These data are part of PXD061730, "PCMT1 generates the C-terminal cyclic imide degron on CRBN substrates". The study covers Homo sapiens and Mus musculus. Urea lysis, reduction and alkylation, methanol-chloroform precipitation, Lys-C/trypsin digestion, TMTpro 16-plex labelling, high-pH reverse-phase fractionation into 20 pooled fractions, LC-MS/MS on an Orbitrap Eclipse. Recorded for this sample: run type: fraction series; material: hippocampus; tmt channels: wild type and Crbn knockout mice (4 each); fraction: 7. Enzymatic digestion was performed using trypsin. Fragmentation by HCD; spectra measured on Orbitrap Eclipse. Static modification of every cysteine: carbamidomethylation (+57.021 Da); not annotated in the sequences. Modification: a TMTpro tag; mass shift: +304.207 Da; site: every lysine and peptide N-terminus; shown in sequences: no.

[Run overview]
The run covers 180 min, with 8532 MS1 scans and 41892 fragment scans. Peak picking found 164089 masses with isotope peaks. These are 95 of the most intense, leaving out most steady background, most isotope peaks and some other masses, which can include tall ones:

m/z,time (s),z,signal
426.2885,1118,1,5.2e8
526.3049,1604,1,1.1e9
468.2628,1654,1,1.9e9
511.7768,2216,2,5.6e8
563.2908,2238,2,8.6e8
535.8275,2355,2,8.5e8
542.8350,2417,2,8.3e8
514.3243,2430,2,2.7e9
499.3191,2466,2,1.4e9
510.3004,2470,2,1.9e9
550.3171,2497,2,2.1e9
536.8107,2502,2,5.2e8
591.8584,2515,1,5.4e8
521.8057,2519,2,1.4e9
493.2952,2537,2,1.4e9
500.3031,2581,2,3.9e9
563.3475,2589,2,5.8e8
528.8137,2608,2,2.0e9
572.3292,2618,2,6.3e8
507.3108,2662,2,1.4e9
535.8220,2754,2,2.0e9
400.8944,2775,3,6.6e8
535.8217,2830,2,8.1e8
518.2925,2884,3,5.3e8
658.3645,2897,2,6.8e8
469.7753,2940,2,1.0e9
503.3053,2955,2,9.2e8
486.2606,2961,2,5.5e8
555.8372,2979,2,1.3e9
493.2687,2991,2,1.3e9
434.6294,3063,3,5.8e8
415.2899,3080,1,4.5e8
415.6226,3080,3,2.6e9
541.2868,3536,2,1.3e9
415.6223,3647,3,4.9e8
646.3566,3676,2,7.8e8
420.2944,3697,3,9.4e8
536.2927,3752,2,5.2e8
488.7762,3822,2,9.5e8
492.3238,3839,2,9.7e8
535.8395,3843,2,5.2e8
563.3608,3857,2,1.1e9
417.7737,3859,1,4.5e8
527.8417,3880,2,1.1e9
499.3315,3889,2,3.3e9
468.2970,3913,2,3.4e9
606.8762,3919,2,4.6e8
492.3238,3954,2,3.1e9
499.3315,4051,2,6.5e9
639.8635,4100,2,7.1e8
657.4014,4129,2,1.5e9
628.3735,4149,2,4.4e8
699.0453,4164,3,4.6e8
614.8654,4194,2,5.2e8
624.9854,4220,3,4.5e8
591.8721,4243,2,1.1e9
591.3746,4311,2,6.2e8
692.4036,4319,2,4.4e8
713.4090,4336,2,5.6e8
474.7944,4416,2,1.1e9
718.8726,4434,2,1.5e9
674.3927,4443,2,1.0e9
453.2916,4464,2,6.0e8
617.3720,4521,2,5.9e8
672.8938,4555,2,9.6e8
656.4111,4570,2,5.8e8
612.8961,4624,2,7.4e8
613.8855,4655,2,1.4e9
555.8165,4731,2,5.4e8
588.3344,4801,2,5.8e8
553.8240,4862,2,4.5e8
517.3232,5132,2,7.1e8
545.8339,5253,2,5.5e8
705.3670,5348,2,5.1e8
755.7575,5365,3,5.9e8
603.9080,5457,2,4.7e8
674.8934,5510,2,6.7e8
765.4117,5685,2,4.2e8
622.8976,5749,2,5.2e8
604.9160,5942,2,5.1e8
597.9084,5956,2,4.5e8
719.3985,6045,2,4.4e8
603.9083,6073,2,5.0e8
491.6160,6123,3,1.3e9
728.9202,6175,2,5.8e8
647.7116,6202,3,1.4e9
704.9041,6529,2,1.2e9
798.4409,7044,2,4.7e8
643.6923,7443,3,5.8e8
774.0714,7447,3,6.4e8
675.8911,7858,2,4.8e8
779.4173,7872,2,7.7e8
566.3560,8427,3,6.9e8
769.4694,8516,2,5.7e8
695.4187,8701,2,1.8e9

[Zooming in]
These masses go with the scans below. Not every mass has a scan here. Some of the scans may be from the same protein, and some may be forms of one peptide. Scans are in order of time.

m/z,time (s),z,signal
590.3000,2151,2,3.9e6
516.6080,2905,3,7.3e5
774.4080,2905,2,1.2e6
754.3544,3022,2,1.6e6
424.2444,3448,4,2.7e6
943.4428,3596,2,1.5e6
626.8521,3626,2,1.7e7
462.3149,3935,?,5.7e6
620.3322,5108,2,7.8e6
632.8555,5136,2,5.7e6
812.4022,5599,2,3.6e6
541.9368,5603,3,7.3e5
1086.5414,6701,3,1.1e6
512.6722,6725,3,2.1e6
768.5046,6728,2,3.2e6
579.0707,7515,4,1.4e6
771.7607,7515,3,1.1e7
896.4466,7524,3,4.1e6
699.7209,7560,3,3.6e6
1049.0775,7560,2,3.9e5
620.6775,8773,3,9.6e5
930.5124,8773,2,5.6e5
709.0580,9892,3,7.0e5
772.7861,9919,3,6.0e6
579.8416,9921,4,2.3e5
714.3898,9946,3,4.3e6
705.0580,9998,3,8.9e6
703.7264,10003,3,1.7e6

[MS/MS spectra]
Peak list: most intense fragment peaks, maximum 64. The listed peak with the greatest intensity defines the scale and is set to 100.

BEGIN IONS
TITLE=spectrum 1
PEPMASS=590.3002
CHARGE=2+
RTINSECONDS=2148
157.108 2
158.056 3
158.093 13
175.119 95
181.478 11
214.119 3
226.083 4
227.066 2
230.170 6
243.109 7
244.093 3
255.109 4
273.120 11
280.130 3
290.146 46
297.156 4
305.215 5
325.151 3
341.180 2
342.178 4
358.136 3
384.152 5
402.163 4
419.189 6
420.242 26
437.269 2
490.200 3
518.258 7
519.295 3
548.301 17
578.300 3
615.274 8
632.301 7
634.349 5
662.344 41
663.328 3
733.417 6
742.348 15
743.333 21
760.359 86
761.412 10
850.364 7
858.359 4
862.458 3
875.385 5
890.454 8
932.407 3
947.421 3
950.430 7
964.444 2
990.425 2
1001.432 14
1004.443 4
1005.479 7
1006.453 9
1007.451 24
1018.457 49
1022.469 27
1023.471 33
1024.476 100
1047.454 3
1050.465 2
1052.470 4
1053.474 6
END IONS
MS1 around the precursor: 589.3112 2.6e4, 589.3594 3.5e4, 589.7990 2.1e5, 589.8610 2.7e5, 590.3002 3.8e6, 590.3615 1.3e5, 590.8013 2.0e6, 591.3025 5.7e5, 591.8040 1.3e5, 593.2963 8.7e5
Ion assignments: 175.119: y1 +R | 290.146: y2 +D | 419.189: y3 +E | 518.258: y4 +V | 632.301: y5 +N | 760.359: y6 +Q | 420.242: b1 +D | 548.301: b2 +Q | 662.344: b3 +N | 761.412: b4 +V | 890.454: b5 +E | 1005.479: b6 +D | 157.108: y1-18 | 158.093: y1-17 | 273.120: y2-17 | 402.163: y3-17 | 615.274: y5-17 | 742.348: y6-18 | 743.333: y6-17 | 634.349: a3 | 733.417: a4 | 862.458: a5 | 214.119: int(NV) | 243.109: int(QN) | 342.178: int(QNV) | 305.215: intact tag
Candidates, best first:
- DQNVEDR: confident, 99%

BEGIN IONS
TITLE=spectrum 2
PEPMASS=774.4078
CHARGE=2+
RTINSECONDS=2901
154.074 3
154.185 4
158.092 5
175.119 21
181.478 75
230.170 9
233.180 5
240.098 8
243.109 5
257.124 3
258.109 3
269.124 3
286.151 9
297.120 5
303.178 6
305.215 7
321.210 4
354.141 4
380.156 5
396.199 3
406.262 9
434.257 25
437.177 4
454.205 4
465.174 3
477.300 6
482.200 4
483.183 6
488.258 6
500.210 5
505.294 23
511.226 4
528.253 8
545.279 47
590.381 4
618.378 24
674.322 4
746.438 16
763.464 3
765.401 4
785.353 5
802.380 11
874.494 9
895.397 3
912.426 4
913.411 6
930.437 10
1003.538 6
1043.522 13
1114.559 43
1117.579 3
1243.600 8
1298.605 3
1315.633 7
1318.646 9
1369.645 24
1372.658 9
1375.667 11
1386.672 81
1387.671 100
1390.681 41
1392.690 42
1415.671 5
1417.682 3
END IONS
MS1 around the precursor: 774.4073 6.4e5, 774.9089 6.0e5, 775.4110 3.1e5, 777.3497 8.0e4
Ion assignments: 175.119: y1 +R | 303.178: y2 +Q | 488.258: y4 +GQ | 545.279: y5 +G | 674.322: y6 +E | 802.380: y7 +Q | 930.437: y8 +Q | 1043.522: y9 +L | 1114.559: y10 +A | 434.257: b1 +E | 505.294: b2 +A | 618.378: b3 +L | 746.438: b4 +Q | 874.494: b5 +Q | 1003.538: b6 +E | 1117.579: b8 +GG | 158.092: y1-17 | 286.151: y2-17 | 528.253: y5-17 | 785.353: y7-17 | 912.426: y8-18 | 913.411: y8-17 | 406.262: a1 | 477.300: a2 | 590.381: a3 | 765.401: precursor-18(2+) | 243.109: int(GGQ) | 305.215: intact tag
Candidates, best first:
- EALQQEGGQQR: confident, 99%

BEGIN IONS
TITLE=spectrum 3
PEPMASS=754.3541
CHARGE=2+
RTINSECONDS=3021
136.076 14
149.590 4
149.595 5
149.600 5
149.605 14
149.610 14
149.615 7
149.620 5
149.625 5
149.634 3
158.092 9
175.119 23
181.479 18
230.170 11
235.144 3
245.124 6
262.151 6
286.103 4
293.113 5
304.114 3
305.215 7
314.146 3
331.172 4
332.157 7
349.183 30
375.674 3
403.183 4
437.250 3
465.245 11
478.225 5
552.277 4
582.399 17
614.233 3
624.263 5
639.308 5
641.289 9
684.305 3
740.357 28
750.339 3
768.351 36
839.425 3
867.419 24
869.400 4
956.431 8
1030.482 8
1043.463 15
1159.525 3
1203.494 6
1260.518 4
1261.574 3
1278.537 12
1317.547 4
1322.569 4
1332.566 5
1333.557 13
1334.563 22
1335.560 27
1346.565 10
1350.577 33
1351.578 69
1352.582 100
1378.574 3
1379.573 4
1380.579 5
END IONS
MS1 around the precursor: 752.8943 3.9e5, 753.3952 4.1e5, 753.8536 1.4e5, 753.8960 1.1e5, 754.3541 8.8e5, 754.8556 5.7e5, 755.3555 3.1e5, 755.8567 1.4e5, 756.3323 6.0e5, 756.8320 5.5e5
Ion assignments: 175.119: y1 +R | 262.151: y2 +S | 349.183: y3 +S | 478.225: y4 +E | 641.289: y5 +Y | 740.357: y6 +V | 869.400: y7 +E | 956.431: y8 +S | 1043.463: y9 +S | 465.245: b1 +C | 552.277: b2 +S | 639.308: b3 +S | 768.351: b4 +E | 867.419: b5 +V | 1030.482: b6 +Y | 1159.525: b7 +E | 158.092: y1-17 | 245.124: y2-17 | 331.172: y3-18 | 332.157: y3-17 | 624.263: y5-17 | 750.339: b4-18 | 437.250: a1 | 839.425: a5 | 286.103: int(SSE-18) | 304.114: int(SSE) | 403.183: int(SSEV) | 136.076: imm(Y) | 305.215: intact tag
Candidates, best first:
- CSSEVYESSR: confident, 99%

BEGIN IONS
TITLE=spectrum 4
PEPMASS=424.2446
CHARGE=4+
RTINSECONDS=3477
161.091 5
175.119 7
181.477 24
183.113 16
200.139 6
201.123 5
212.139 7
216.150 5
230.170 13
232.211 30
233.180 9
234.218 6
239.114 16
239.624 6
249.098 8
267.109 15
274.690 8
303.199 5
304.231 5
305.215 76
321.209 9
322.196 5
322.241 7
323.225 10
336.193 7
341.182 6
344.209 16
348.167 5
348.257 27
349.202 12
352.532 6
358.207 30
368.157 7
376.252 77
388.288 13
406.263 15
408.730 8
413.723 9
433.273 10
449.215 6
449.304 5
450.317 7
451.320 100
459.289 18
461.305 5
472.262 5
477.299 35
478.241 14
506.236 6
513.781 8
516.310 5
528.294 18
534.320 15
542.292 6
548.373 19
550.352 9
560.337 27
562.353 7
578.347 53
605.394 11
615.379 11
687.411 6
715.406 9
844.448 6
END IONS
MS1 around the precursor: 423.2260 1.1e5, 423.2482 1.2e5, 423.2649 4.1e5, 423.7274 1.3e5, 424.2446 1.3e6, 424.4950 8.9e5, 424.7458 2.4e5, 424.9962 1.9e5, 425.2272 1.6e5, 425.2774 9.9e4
Ion assignments: 451.320: y1 +K | 548.373: y2 +P | 274.690: y2(2+) | 605.394: y3 +G | 303.199: y3(2+) | 376.252: b1 +A | 477.299: b2 +T | 578.347: b3 +T | 715.406: b4 +H | 358.207: b4(2+) | 844.448: b5 +E | 459.289: b2-18 | 560.337: b3-18 | 349.202: b4-18(2+) | 413.723: b5-18(2+) | 348.257: a1 | 449.304: a2 | 550.352: a3 | 687.411: a4 | 239.114: int(TH) | 249.098: int(HE-18) | 267.109: int(HE) | 368.157: int(THE) | 305.215: intact tag
Candidates, best first:
- ATTHEIMGPK selected as M+1: confident, 99%

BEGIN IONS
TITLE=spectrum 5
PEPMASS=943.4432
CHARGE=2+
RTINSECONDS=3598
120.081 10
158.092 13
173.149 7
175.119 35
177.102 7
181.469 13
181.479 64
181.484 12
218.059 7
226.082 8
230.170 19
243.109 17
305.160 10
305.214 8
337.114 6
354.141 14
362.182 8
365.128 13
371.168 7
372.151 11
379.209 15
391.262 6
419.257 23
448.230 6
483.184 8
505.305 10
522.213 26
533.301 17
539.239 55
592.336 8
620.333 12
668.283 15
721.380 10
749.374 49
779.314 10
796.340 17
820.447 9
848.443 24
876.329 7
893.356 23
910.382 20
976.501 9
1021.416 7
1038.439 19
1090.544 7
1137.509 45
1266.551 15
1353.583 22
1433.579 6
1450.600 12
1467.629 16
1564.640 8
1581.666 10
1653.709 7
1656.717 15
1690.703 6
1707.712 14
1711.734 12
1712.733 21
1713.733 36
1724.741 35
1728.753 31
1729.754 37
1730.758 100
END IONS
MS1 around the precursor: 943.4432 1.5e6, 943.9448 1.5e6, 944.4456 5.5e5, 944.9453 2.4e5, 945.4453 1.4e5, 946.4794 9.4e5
Ion assignments: 175.119: y1 +R | 379.209: y3 +GF | 539.239: y4 +C | 668.283: y5 +E | 796.340: y6 +Q | 910.382: y7 +N | 1038.439: y8 +Q | 1137.509: y9 +V | 1266.551: y10 +E | 1353.583: y11 +S | 1467.629: y12 +N | 419.257: b1 +N | 533.301: b2 +N | 620.333: b3 +S | 749.374: b4 +E | 848.443: b5 +V | 976.501: b6 +Q | 1090.544: b7 +N | 158.092: y1-17 | 305.160: y2-17 | 362.182: y3-17 | 522.213: y4-17 | 779.314: y6-17 | 893.356: y7-17 | 1021.416: y8-17 | 1450.600: y12-17 | 391.262: a1 | 505.305: a2 | 592.336: a3 | 721.380: a4 | 820.447: a5 | 218.059: int(CG) | 243.109: int(QN) | 354.141: int(NQE-18) | 365.128: int(CGF) | 371.168: int(QNQ) | 372.151: int(NQE) | 120.081: imm(F) | 305.214: intact tag
Candidates, best first:
- NNSEVQNQECGFR: confident, 99%

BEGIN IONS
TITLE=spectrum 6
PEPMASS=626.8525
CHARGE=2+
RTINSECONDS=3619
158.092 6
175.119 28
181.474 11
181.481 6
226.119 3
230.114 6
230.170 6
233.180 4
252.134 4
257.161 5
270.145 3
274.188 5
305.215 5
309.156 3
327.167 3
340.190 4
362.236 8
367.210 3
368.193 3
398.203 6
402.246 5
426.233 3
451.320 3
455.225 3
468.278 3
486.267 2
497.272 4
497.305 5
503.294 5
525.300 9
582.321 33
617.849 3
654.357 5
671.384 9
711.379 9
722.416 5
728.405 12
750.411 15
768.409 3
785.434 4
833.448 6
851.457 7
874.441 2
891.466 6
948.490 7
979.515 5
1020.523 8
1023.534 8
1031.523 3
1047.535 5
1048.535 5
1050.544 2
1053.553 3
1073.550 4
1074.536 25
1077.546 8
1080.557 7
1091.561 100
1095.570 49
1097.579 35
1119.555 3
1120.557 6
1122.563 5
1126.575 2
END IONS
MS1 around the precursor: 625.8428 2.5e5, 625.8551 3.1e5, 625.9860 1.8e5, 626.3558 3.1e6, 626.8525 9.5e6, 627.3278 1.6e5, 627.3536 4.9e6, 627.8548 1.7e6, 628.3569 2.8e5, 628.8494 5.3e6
Ion assignments: 175.119: y1 +R | 274.188: y2 +V | 402.246: y3 +Q | 503.294: y4 +T | 671.384: y6 +PA | 728.405: y7 +G | 891.466: y8 +Y | 362.236: b1 +G | 525.300: b2 +Y | 582.321: b3 +G | 750.411: b5 +PA | 851.457: b6 +T | 979.515: b7 +Q | 158.092: y1-17 | 257.161: y2-17 | 486.267: y4-17 | 654.357: y6-17 | 711.379: y7-17 | 874.441: y8-17 | 833.448: b6-18 | 497.305: a2 | 722.416: a5 | 617.849: precursor-18(2+) | 226.119: int(GPA) | 252.134: int(PAT-18) | 270.145: int(PAT) | 327.167: int(GPAT) | 398.203: int(PATQ) | 497.272: int(PATQV) | 305.215: intact tag
Candidates, best first:
- GYGPATQVR: confident, 99%

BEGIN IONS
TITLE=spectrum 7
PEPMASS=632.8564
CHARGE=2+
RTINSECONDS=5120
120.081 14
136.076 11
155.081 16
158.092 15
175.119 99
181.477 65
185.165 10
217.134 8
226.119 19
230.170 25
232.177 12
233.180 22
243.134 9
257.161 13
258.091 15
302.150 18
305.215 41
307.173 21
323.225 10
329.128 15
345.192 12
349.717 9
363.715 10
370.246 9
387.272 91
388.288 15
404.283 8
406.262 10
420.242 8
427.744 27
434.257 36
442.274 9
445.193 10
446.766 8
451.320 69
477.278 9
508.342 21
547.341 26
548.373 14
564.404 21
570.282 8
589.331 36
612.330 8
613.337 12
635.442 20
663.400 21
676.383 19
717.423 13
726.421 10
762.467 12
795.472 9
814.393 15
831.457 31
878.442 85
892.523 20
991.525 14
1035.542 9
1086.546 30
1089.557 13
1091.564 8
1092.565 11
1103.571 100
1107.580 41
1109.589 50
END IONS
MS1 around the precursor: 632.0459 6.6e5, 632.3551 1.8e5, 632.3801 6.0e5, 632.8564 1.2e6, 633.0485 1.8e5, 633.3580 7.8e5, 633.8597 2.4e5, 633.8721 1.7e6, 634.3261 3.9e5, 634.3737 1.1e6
Ion assignments: 175.119: y1 +R | 387.272: y3 +LV | 589.331: y5 +SD | 831.457: y7 +LE | 434.257: b1 +E | 547.341: b2 +L | 676.383: b3 +E | 878.442: b5 +SD | 991.525: b6 +L | 158.092: y1-17 | 257.161: y2-17 | 370.246: y3-17 | 406.262: a1 | 445.193: int(LESD) | 305.215: intact tag
Candidates, best first:
- ELESDLVR: confident, 99%

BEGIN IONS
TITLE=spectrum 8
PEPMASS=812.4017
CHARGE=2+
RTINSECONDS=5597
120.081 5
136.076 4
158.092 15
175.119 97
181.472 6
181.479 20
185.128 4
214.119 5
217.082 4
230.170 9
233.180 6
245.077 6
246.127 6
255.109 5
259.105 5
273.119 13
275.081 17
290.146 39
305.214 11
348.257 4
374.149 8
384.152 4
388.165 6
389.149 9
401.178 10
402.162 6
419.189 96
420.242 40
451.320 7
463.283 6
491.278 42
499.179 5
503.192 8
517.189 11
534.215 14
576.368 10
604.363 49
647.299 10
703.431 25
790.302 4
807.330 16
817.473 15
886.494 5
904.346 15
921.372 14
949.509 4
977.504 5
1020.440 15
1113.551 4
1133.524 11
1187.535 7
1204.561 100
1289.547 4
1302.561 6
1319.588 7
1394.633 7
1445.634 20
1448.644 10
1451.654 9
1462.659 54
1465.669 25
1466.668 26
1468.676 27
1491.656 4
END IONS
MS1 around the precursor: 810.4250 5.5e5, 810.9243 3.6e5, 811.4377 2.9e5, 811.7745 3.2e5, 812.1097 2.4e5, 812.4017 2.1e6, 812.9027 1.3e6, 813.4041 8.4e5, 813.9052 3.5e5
Ion assignments: 175.119: y1 +R | 290.146: y2 +D | 419.189: y3 +E | 534.215: y4 +D | 647.299: y5 +L | 807.330: y6 +C | 921.372: y7 +N | 1020.440: y8 +V | 1133.524: y9 +I | 1204.561: y10 +A | 420.242: b1 +D | 491.278: b2 +A | 604.363: b3 +I | 703.431: b4 +V | 817.473: b5 +N | 977.504: b6 +C | 158.092: y1-17 | 273.119: y2-17 | 401.178: y3-18 | 402.162: y3-17 | 517.189: y4-17 | 790.302: y6-17 | 904.346: y7-17 | 1187.535: y10-17 | 463.283: a2 | 576.368: a3 | 949.509: a6 | 185.128: int(AI) | 214.119: int(VN) | 217.082: int(DE-28) | 245.077: int(DE) | 275.081: int(NC) | 374.149: int(VNC) | 388.165: int(NCL) | 389.149: int(CLD) | 503.192: int(NCLD) | 305.214: intact tag
Candidates, best first:
- DAIVNCLDEDR: confident, 99%

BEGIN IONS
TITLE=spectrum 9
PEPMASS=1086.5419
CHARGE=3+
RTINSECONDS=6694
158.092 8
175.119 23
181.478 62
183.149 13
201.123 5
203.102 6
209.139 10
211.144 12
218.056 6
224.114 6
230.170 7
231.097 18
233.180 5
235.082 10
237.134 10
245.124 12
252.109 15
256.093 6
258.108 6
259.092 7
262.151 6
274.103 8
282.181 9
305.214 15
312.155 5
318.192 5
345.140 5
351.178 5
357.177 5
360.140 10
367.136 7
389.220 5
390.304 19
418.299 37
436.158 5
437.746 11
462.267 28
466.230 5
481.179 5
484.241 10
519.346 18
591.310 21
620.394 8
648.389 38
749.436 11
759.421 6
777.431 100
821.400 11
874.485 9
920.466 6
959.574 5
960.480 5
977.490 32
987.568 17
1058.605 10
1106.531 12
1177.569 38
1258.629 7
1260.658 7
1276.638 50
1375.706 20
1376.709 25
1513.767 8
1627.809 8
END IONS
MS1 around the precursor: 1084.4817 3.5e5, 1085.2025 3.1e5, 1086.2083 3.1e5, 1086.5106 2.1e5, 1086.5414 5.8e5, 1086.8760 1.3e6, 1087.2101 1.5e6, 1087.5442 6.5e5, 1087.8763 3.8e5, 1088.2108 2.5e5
Ion assignments: 175.119: y1 +R | 262.151: y2 +S | 462.267: y4 +SL | 591.310: y5 +E | 821.400: y7 +TE | 920.466: y8 +V | 977.490: y9 +G | 1106.531: y10 +E | 1177.569: y11 +A | 1276.638: y12 +V | 1375.706: y13 +V | 418.299: b1 +L | 519.346: b2 +T | 648.389: b3 +E | 777.431: b4 +E | 874.485: b5 +P | 987.568: b6 +L | 1058.605: b7 +A | 1260.658: b9 +SD | 158.092: y1-17 | 245.124: y2-17 | 1258.629: y12-18 | 759.421: b4-18 | 390.304: a1 | 620.394: a3 | 749.436: a4 | 959.574: a6 | 183.149: int(PL-28) | 201.123: int(VT) | 203.102: int(TE-28) | 209.139: int(HV-28) | 211.144: int(PL) | 224.114: int(NH-28) | 231.097: int(TE) | 237.134: int(HV) | 252.109: int(NH) | 256.093: int(ASD-18) | 258.108: int(DAA) | 259.092: int(EE) | 274.103: int(ASD) | 282.181: int(PLA) | 345.140: int(ASDA) | 351.178: int(NHV) | 357.177: int(VAEG) | 360.140: int(TEE) | 367.136: int(DNH) | 481.179: int(NDNH) | 484.241: int(PLASD) | 305.214: intact tag | 1376.709: y13 M+1
Candidates, best first:
- LTEEPLASDAANDNHVVAEGVTEESLSR: confident, 99%

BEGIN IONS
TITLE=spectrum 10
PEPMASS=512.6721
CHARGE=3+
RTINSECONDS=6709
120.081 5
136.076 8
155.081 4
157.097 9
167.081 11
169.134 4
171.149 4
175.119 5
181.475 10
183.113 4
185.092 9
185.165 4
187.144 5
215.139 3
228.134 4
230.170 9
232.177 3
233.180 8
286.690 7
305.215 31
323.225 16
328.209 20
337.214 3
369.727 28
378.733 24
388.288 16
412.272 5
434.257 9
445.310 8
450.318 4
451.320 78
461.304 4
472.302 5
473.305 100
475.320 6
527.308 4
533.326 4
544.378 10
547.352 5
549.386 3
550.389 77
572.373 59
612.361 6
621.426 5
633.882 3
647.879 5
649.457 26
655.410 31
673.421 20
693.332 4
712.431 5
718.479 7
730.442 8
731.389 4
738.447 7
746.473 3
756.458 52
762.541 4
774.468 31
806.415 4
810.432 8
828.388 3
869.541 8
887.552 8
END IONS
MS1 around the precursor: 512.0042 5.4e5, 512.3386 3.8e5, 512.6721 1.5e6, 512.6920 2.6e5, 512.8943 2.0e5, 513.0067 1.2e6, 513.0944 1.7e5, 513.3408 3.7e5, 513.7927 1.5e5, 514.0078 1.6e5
Ion assignments: 451.320: y1 +K | 550.389: y2 +V | 649.457: y3 +V | 762.541: y4 +L | 473.305: b2 +PA | 572.373: b3 +V | 673.421: b4 +T | 774.468: b5 +T | 887.552: b6 +L | 655.410: b4-18 | 756.458: b5-18 | 869.541: b6-18 | 445.310: a2 | 544.378: a3 | 746.473: a5 | 187.144: int(TL-28) | 215.139: int(TL) | 305.215: intact tag
Candidates, best first:
- PAVTTLVVK: confident, 99%

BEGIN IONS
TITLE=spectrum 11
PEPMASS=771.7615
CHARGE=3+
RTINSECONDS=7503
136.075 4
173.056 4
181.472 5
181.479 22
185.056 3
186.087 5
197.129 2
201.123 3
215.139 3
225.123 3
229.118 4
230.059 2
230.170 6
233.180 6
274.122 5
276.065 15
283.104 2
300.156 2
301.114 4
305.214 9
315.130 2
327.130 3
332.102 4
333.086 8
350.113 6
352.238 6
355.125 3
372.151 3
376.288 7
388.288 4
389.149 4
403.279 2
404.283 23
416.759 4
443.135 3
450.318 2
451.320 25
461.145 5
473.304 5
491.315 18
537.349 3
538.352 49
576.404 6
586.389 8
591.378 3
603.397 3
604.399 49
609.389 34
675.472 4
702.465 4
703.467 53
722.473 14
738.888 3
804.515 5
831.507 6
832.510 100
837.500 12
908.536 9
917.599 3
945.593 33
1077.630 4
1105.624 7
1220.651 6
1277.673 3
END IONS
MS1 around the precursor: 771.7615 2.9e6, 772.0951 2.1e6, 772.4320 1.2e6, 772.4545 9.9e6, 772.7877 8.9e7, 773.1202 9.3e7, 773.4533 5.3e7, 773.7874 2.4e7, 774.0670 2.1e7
Ion assignments: 451.320: y1 +K | 538.352: y2 +S | 609.389: y3 +A | 722.473: y4 +L | 837.500: y5 +D | 908.536: y6 +A | 404.283: b1 +V | 491.315: b2 +S | 604.399: b3 +L | 703.467: b4 +V | 832.510: b5 +E | 945.593: b6 +L | 1105.624: b7 +C | 1220.651: b8 +D | 1277.673: b9 +G | 591.378: y3-18 | 473.304: b2-18 | 586.389: b3-18 | 376.288: a1 | 576.404: a3 | 675.472: a4 | 804.515: a5 | 917.599: a6 | 1077.630: a7 | 173.056: int(DG) | 186.087: int(GQ) | 201.123: int(SL) | 229.118: int(VE) | 274.122: int(LC) | 276.065: int(CD) | 300.156: int(ADL) | 301.114: int(DGQ) | 315.130: int(QAD) | 333.086: int(CDG) | 372.151: int(DGQA) | 389.149: int(LCD) | 461.145: int(CDGQ) | 305.214: intact tag
Candidates, best first:
- VSLVELCDGQADLASK: confident, 99%

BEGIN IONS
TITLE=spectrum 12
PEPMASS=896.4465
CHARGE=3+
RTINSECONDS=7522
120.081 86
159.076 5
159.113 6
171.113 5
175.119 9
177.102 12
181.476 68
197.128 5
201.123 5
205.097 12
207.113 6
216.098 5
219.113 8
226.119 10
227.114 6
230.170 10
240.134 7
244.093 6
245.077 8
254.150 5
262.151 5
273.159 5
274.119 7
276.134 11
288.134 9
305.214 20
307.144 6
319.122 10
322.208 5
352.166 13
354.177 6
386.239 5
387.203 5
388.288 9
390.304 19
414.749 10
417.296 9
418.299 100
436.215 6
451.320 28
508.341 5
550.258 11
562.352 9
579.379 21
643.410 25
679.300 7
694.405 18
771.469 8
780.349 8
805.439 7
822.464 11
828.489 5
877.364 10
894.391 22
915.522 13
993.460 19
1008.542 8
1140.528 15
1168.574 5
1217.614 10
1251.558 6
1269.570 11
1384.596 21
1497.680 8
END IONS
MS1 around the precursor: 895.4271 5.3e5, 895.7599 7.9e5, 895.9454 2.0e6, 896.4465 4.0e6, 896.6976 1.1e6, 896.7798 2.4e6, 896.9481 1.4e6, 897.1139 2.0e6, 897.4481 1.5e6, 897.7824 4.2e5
Ion assignments: 175.119: y1 +R | 262.151: y2 +S | 436.215: y4 +SS | 550.258: y5 +N | 679.300: y6 +E | 780.349: y7 +T | 894.391: y8 +N | 993.460: y9 +V | 1140.528: y10 +F | 1269.570: y11 +E | 1384.596: y12 +D | 1497.680: y13 +I | 418.299: b1 +L | 643.410: b3 +PQ | 771.469: b4 +Q | 828.489: b5 +G | 915.522: b6 +S | 877.364: y8-17 | 1251.558: y11-18 | 390.304: a1 | 216.098: int(NT) | 226.119: int(PQ) | 244.093: int(EN) | 245.077: int(DE) | 276.134: int(FQ) | 354.177: int(PQQ) | 120.081: imm(F) | 305.214: intact tag
Candidates, best first:
- LPQQGSFQIDEFVNTENSSSR: confident, 99%

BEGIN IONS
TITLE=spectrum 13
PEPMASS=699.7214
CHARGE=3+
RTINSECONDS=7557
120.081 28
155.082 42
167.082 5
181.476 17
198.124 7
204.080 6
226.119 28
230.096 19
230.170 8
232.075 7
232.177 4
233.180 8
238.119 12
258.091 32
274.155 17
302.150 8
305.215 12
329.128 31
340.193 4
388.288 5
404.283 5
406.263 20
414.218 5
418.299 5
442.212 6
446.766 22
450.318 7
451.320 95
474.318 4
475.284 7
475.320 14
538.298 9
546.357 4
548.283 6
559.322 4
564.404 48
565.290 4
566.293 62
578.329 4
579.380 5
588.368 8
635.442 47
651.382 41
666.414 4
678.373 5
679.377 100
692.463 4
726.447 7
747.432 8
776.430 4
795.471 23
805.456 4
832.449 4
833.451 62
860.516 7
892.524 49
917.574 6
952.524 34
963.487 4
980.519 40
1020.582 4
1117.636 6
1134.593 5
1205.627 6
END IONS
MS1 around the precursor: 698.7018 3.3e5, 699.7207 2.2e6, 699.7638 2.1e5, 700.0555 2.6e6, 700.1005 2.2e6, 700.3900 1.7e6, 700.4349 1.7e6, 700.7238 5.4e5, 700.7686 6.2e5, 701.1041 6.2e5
Ion assignments: 451.320: y1 +K | 564.404: y2 +I | 635.442: y3 +A | 795.471: y4 +C | 892.524: y5 +P | 446.766: y5(2+) | 1020.582: y7 +GA | 1117.636: y8 +P | 559.322: y8(2+) | 406.263: b1 +T | 566.293: b2 +C | 679.377: b3 +L | 776.430: b4 +P | 833.451: b5 +G | 980.519: b6 +F | 1134.593: b8 +PG | 1205.627: b9 +A | 548.283: b2-18 | 538.298: a2 | 651.382: a3 | 805.456: a5 | 952.524: a6 | 155.082: int(PG) | 204.080: int(CA-28) | 226.119: int(PGA) | 230.096: int(PC-28) | 232.075: int(CA) | 258.091: int(PC) | 302.150: int(PGF) | 329.128: int(APC) | 442.212: int(PCAI) | 120.081: imm(F) | 305.215: intact tag
Candidates, best first:
- TCLPGFPGAPCAIK: confident, 99%

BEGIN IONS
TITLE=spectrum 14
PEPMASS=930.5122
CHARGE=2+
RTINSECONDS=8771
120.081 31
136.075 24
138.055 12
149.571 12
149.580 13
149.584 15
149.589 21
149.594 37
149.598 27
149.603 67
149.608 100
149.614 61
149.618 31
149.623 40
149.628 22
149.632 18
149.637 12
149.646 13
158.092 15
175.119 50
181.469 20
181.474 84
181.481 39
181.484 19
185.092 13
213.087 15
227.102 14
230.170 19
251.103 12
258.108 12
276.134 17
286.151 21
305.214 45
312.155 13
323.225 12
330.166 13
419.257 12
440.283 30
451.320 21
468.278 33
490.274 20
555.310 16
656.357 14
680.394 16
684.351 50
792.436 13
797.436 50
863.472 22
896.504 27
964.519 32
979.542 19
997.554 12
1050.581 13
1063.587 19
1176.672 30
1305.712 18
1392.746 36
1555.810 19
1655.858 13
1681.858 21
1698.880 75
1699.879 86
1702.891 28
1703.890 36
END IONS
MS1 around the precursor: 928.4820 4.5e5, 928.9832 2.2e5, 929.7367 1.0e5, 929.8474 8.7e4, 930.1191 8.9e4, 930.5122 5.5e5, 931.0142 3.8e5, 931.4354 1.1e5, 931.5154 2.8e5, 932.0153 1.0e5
Ion assignments: 175.119: y1 +R | 792.436: y6 | 863.472: y7 +A | 964.519: y8 +T | 1063.587: y9 +V | 1176.672: y10 +L | 1305.712: y11 +E | 1392.746: y12 +S | 468.278: b1 +Y | 555.310: b2 +S | 684.351: b3 +E | 797.436: b4 +L | 896.504: b5 +V | 997.554: b6 +T | 158.092: y1-17 | 286.151: y2-17 | 979.542: b6-18 | 1050.581: b7-18 | 440.283: a1 | 656.357: a3 | 312.155: int(SEL-18) | 330.166: int(SEL) | 120.081: imm(F) | 136.075: imm(Y) | 305.214: intact tag
Candidates, best first:
- YSELVTAFQTLQR: confident, 99%

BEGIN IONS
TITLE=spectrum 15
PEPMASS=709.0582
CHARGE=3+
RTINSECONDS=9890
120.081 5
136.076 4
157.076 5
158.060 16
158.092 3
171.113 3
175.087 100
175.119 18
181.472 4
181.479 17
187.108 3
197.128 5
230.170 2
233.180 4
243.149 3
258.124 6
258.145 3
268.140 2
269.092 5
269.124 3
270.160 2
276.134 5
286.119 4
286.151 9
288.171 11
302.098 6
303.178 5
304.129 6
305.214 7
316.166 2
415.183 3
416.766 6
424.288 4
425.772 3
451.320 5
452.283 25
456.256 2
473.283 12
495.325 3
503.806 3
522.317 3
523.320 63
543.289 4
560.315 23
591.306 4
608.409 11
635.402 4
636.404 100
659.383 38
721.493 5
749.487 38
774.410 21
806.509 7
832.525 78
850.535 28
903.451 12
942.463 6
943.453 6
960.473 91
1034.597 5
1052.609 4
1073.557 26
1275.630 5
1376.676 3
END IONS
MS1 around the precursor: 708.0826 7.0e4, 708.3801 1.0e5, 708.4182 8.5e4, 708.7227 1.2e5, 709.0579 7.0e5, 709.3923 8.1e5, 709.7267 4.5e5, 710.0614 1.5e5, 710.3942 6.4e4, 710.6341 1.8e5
Ion assignments: 175.119: y1 +R | 303.178: y2 +Q | 473.283: y4 +GL | 560.315: y5 +S | 659.383: y6 +V | 774.410: y7 +D | 903.451: y8 +E | 960.473: y9 +G | 1073.557: y10 +I | 1275.630: y11 +W(ox) | 1376.676: y12 +T | 452.283: b1 +F | 523.320: b2 +A | 636.404: b3 +L | 749.487: b4 +I | 850.535: b5 +T | 1052.609: b6 +W(ox) | 158.092: y1-17 | 286.151: y2-17 | 456.256: y4-17 | 543.289: y5-17 | 942.463: y9-18 | 943.453: y9-17 | 832.525: b5-18 | 1034.597: b6-18 | 424.288: a1 | 495.325: a2 | 608.409: a3 | 721.493: a4 | 171.113: int(IG) | 187.108: int(VS) | 258.145: int(SGL) | 276.134: int(TW(ox)-28) | 286.119: int(TW(ox)-18) | 288.171: int(W(ox)I-28) | 302.098: int(GED) | 304.129: int(TW(ox)) | 316.166: int(W(ox)I) | 415.183: int(IGED) | 120.081: imm(F) | 305.214: intact tag
Candidates, best first:
- FALITW(ox)IGEDVSGLQR: probable, 90%

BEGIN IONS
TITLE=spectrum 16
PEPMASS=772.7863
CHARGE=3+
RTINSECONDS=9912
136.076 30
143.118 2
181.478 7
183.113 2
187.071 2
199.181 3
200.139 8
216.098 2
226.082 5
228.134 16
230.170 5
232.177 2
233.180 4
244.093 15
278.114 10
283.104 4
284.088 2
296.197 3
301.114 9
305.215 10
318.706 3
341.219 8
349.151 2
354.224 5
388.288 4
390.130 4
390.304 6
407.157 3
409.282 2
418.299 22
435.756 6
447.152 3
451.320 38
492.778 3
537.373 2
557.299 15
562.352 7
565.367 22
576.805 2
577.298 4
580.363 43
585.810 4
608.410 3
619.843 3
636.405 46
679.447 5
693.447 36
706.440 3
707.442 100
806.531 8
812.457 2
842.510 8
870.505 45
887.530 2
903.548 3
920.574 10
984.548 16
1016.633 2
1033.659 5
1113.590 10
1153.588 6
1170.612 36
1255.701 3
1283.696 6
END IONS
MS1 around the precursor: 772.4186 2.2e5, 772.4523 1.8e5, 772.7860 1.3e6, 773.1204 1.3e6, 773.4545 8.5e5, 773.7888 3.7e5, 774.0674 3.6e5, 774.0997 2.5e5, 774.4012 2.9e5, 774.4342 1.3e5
Ion assignments: 451.320: y1 +K | 580.363: y2 +E | 693.447: y3 +L | 806.531: y4 +L | 920.574: y5 +N | 1033.659: y6 +I | 418.299: b1 +L | 565.367: b2 +F | 636.405: b3 +A | 707.442: b4 +A | 870.505: b5 +Y | 984.548: b6 +N | 1113.590: b7 +E | 1170.612: b8 +G | 1283.696: b9 +I | 562.352: y2-18 | 903.548: y5-17 | 1016.633: y6-17 | 1153.588: b8-17 | 390.304: a1 | 537.373: a2 | 608.410: a3 | 679.447: a4 | 842.510: a5 | 1255.701: a9 | 187.071: int(EG) | 200.139: int(IN-28) | 216.098: int(NE-28) | 226.082: int(NE-18) | 228.134: int(IN) | 244.093: int(NE) | 278.114: int(YN) | 283.104: int(NEG-18) | 301.114: int(NEG) | 341.219: int(IIN) | 349.151: int(AYN) | 407.157: int(YNE) | 136.076: imm(Y) | 305.215: intact tag
Candidates, best first:
- LFAAYNEGIINLLEK: confident, 99%

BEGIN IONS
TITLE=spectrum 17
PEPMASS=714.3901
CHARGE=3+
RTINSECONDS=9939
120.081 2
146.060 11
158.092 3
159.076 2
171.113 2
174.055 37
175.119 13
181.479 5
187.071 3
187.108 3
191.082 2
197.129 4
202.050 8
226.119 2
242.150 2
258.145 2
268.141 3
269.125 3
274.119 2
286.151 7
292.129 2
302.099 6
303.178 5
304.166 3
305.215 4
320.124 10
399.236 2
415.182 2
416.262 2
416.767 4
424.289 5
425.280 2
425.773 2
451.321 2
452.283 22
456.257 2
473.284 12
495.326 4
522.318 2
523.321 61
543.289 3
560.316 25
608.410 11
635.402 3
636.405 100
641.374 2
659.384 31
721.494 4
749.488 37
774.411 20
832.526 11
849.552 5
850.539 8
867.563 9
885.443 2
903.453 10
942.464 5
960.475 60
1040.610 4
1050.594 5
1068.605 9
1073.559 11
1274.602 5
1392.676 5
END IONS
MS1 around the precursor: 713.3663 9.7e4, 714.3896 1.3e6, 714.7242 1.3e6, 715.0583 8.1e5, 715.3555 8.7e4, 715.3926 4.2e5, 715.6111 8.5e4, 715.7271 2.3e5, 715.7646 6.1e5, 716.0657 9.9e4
Against scan 15, this peptide measures about 16.00 Da heavier. The peaks in common include scan 15's y2, y4, y5, y6, y7, y8, y9 and y10. Moved by the same mass: that scan's b6 to 1068.605, y12 to 1392.676.
Ion assignments: 175.119: y1 +R | 303.178: y2 +Q | 416.262: y3 +L | 473.284: y4 +G | 560.316: y5 +S | 659.384: y6 +V | 774.411: y7 +D | 903.453: y8 +E | 960.475: y9 +G | 1073.559: y10 +I | 1392.676: y12 +TW(diox) | 452.283: b1 +F | 523.321: b2 +A | 636.405: b3 +L | 749.488: b4 +I | 850.539: b5 +T | 1068.605: b6 +W(diox) | 158.092: y1-17 | 286.151: y2-17 | 399.236: y3-17 | 456.257: y4-17 | 543.289: y5-17 | 641.374: y6-18 | 885.443: y8-18 | 942.464: y9-18 | 1274.602: y11-17 | 832.526: b5-18 | 1050.594: b6-18 | 424.289: a1 | 495.326: a2 | 608.410: a3 | 721.494: a4 | 1040.610: a6 | 159.076: int(GE-28) | 171.113: int(IG) | 187.071: int(GE) | 187.108: int(VS) | 242.150: int(LQ) | 258.145: int(SGL) | 292.129: int(TW(diox)-28) | 302.099: int(GED) | 320.124: int(TW(diox)) | 415.182: int(IGED) | 120.081: imm(F) | 305.215: intact tag
Candidates, best first:
- FALITW(diox)IGEDVSGLQR: probable, 90%

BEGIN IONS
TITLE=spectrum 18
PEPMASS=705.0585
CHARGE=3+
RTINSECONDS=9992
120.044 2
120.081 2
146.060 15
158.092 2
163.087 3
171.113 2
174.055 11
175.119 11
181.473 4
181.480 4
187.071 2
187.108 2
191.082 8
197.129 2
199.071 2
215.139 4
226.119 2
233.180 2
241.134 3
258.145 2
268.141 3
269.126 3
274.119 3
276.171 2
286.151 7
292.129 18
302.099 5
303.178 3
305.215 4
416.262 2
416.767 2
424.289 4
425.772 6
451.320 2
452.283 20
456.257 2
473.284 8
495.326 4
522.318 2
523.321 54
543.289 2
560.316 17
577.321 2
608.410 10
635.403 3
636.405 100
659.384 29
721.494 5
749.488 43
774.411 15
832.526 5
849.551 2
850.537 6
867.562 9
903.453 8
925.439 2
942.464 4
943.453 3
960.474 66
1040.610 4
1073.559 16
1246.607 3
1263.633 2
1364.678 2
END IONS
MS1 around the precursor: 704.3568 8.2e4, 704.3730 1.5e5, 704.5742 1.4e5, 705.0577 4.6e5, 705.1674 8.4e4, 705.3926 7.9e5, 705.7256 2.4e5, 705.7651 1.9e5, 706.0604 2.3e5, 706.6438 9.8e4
Relative to scan 15, this peptide measures about 12.00 Da lighter. Recurring here: scan 15's y2, y4, y5, y6, y7, y8, y9 and y10. Shifted by that mass: that scan's b6 to 1040.610, y11 to 1263.633, y12 to 1364.678.
Ion assignments: 175.119: y1 +R | 303.178: y2 +Q | 416.262: y3 +L | 473.284: y4 +G | 560.316: y5 +S | 659.384: y6 +V | 774.411: y7 +D | 903.453: y8 +E | 960.474: y9 +G | 1073.559: y10 +I | 1263.633: y11 +W(kyn) | 1364.678: y12 +T | 452.283: b1 +F | 523.321: b2 +A | 636.405: b3 +L | 749.488: b4 +I | 850.537: b5 +T | 1040.610: b6 +W(kyn) | 158.092: y1-17 | 286.151: y2-17 | 456.257: y4-17 | 543.289: y5-17 | 942.464: y9-18 | 943.453: y9-17 | 1246.607: y11-17 | 832.526: b5-18 | 424.289: a1 | 495.326: a2 | 608.410: a3 | 721.494: a4 | 171.113: int(IG) | 187.071: int(GE) | 187.108: int(VS) | 197.129: int(IT-18) | 215.139: int(IT) | 258.145: int(SGL) | 274.119: int(TW(kyn)-18) | 292.129: int(TW(kyn)) | 302.099: int(GED) | 120.081: imm(F) | 305.215: intact tag
Candidates, best first:
- FALITW(kyn)IGEDVSGLQR: probable, 90%

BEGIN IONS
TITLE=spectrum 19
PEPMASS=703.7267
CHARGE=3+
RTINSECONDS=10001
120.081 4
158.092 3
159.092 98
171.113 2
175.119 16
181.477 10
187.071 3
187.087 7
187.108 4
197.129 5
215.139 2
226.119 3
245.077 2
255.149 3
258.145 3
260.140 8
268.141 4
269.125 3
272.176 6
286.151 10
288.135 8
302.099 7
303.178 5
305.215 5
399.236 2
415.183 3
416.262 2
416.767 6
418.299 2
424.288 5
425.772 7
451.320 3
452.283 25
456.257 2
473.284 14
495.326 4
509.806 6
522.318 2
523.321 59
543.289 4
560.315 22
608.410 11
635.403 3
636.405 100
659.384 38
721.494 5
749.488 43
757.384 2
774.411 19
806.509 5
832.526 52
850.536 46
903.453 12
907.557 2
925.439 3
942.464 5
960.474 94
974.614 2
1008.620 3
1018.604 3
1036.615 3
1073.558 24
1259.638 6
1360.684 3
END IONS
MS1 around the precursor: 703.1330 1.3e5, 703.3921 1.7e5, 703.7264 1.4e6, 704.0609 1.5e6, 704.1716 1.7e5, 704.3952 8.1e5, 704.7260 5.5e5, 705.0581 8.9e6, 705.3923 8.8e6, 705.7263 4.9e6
Relative to scan 18, the neutral mass is about 4.00 Da lighter. The peaks in common include scan 18's y3, y4, y5, y6, y7, y8, y9 and y10. Moved by the same mass: scan 18's b6 to 1036.615, y11 to 1259.638, y12 to 1360.684.
Ion assignments: 175.119: y1 +R | 303.178: y2 +Q | 416.262: y3 +L | 473.284: y4 +G | 560.315: y5 +S | 659.384: y6 +V | 774.411: y7 +D | 903.453: y8 +E | 960.474: y9 +G | 1073.558: y10 +I | 1259.638: y11 +W | 1360.684: y12 +T | 452.283: b1 +F | 523.321: b2 +A | 636.405: b3 +L | 749.488: b4 +I | 850.536: b5 +T | 1036.615: b6 +W | 158.092: y1-17 | 286.151: y2-17 | 399.236: y3-17 | 456.257: y4-17 | 543.289: y5-17 | 757.384: y7-17 | 942.464: y9-18 | 832.526: b5-18 | 1018.604: b6-18 | 424.288: a1 | 495.326: a2 | 608.410: a3 | 721.494: a4 | 1008.620: a6 | 171.113: int(IG) | 187.071: int(GE) | 187.108: int(VS) | 197.129: int(IT-18) | 215.139: int(IT) | 245.077: int(ED) | 258.145: int(SGL) | 260.140: int(TW-28) | 288.135: int(TW) | 302.099: int(GED) | 415.183: int(IGED) | 120.081: imm(F) | 159.092: imm(W) | 305.215: intact tag
Candidates, best first:
- FALITWIGEDVSGLQR: confident, 99%

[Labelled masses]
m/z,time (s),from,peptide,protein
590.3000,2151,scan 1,DQNVEDR,Ahi1
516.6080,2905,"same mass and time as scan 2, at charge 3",EALQQEGGQQR,Golga4
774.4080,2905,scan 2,EALQQEGGQQR,Golga4
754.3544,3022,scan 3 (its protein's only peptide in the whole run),CSSEVYESSR,Cpne4 (rests on one peptide)
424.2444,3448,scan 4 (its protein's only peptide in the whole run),ATTHEIMGPK selected as M+1,Picalm (rests on one peptide)
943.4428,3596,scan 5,NNSEVQNQECGFR,Ahi1
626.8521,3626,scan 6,GYGPATQVR,Hcfc1 (or a close relative)
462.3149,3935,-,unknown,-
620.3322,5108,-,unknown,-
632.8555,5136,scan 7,ELESDLVR,Golga4
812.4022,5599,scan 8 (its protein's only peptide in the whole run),DAIVNCLDEDR,Micall1 (rests on one peptide)
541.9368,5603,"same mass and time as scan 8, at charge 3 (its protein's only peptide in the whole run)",DAIVNCLDEDR,Micall1 (rests on one peptide)
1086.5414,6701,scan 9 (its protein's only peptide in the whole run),LTEEPLASDAANDNHVVAEGVTEESLSR,Ttc39c (rests on one peptide)
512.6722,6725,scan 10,PAVTTLVVK,Hcfc1
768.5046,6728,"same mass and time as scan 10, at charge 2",PAVTTLVVK,Hcfc1
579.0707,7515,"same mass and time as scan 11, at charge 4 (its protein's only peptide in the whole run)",VSLVELCDGQADLASK,Fam120c (rests on one peptide)
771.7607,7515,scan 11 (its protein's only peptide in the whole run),VSLVELCDGQADLASK,Fam120c (rests on one peptide)
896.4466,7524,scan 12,LPQQGSFQIDEFVNTENSSSR,Ahi1
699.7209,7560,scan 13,TCLPGFPGAPCAIK,Hcfc1
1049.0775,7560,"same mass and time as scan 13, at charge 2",TCLPGFPGAPCAIK,Hcfc1
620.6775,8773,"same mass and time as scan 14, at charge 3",YSELVTAFQTLQR,Golga4
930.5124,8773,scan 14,YSELVTAFQTLQR,Golga4
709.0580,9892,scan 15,FALITW(ox)IGEDVSGLQR,Cotl1
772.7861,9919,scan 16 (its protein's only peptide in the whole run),LFAAYNEGIINLLEK,Picalm (rests on one peptide)
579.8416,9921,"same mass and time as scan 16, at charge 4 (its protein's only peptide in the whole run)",LFAAYNEGIINLLEK,Picalm (rests on one peptide)
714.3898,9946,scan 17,FALITW(diox)IGEDVSGLQR,Cotl1
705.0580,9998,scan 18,FALITW(kyn)IGEDVSGLQR,Cotl1
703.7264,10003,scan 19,FALITWIGEDVSGLQR,Cotl1

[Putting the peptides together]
- Scans 1, 5 and 12: 3 peptides of Jouberin (Ahi1, Q8K3E5). These scans cover residues 310-322, 805-825 and 1019-1025 of its 1047 residues.
- Scans 2, 7 and 14: 3 peptides of Golgin subfamily A member 4 (Golga4, Q91VW5). These scans cover residues 178-190, 1336-1346 and 1869-1876 of its 2238 residues.
- Scans 4 and 16: 2 peptides of Phosphatidylinositol-binding clathrin assembly protein (Picalm, Q7M6Y3). These scans cover residues 29-38 and 207-221 of its 660 residues.
- Scans 6, 10 and 13: 3 peptides of Host cell factor 1 (Hcfc1, Q61191). These scans cover residues 867-875, 1895-1908 and 2000-2008 of its 2045 residues. 1 of the peptides could also come from a close relative.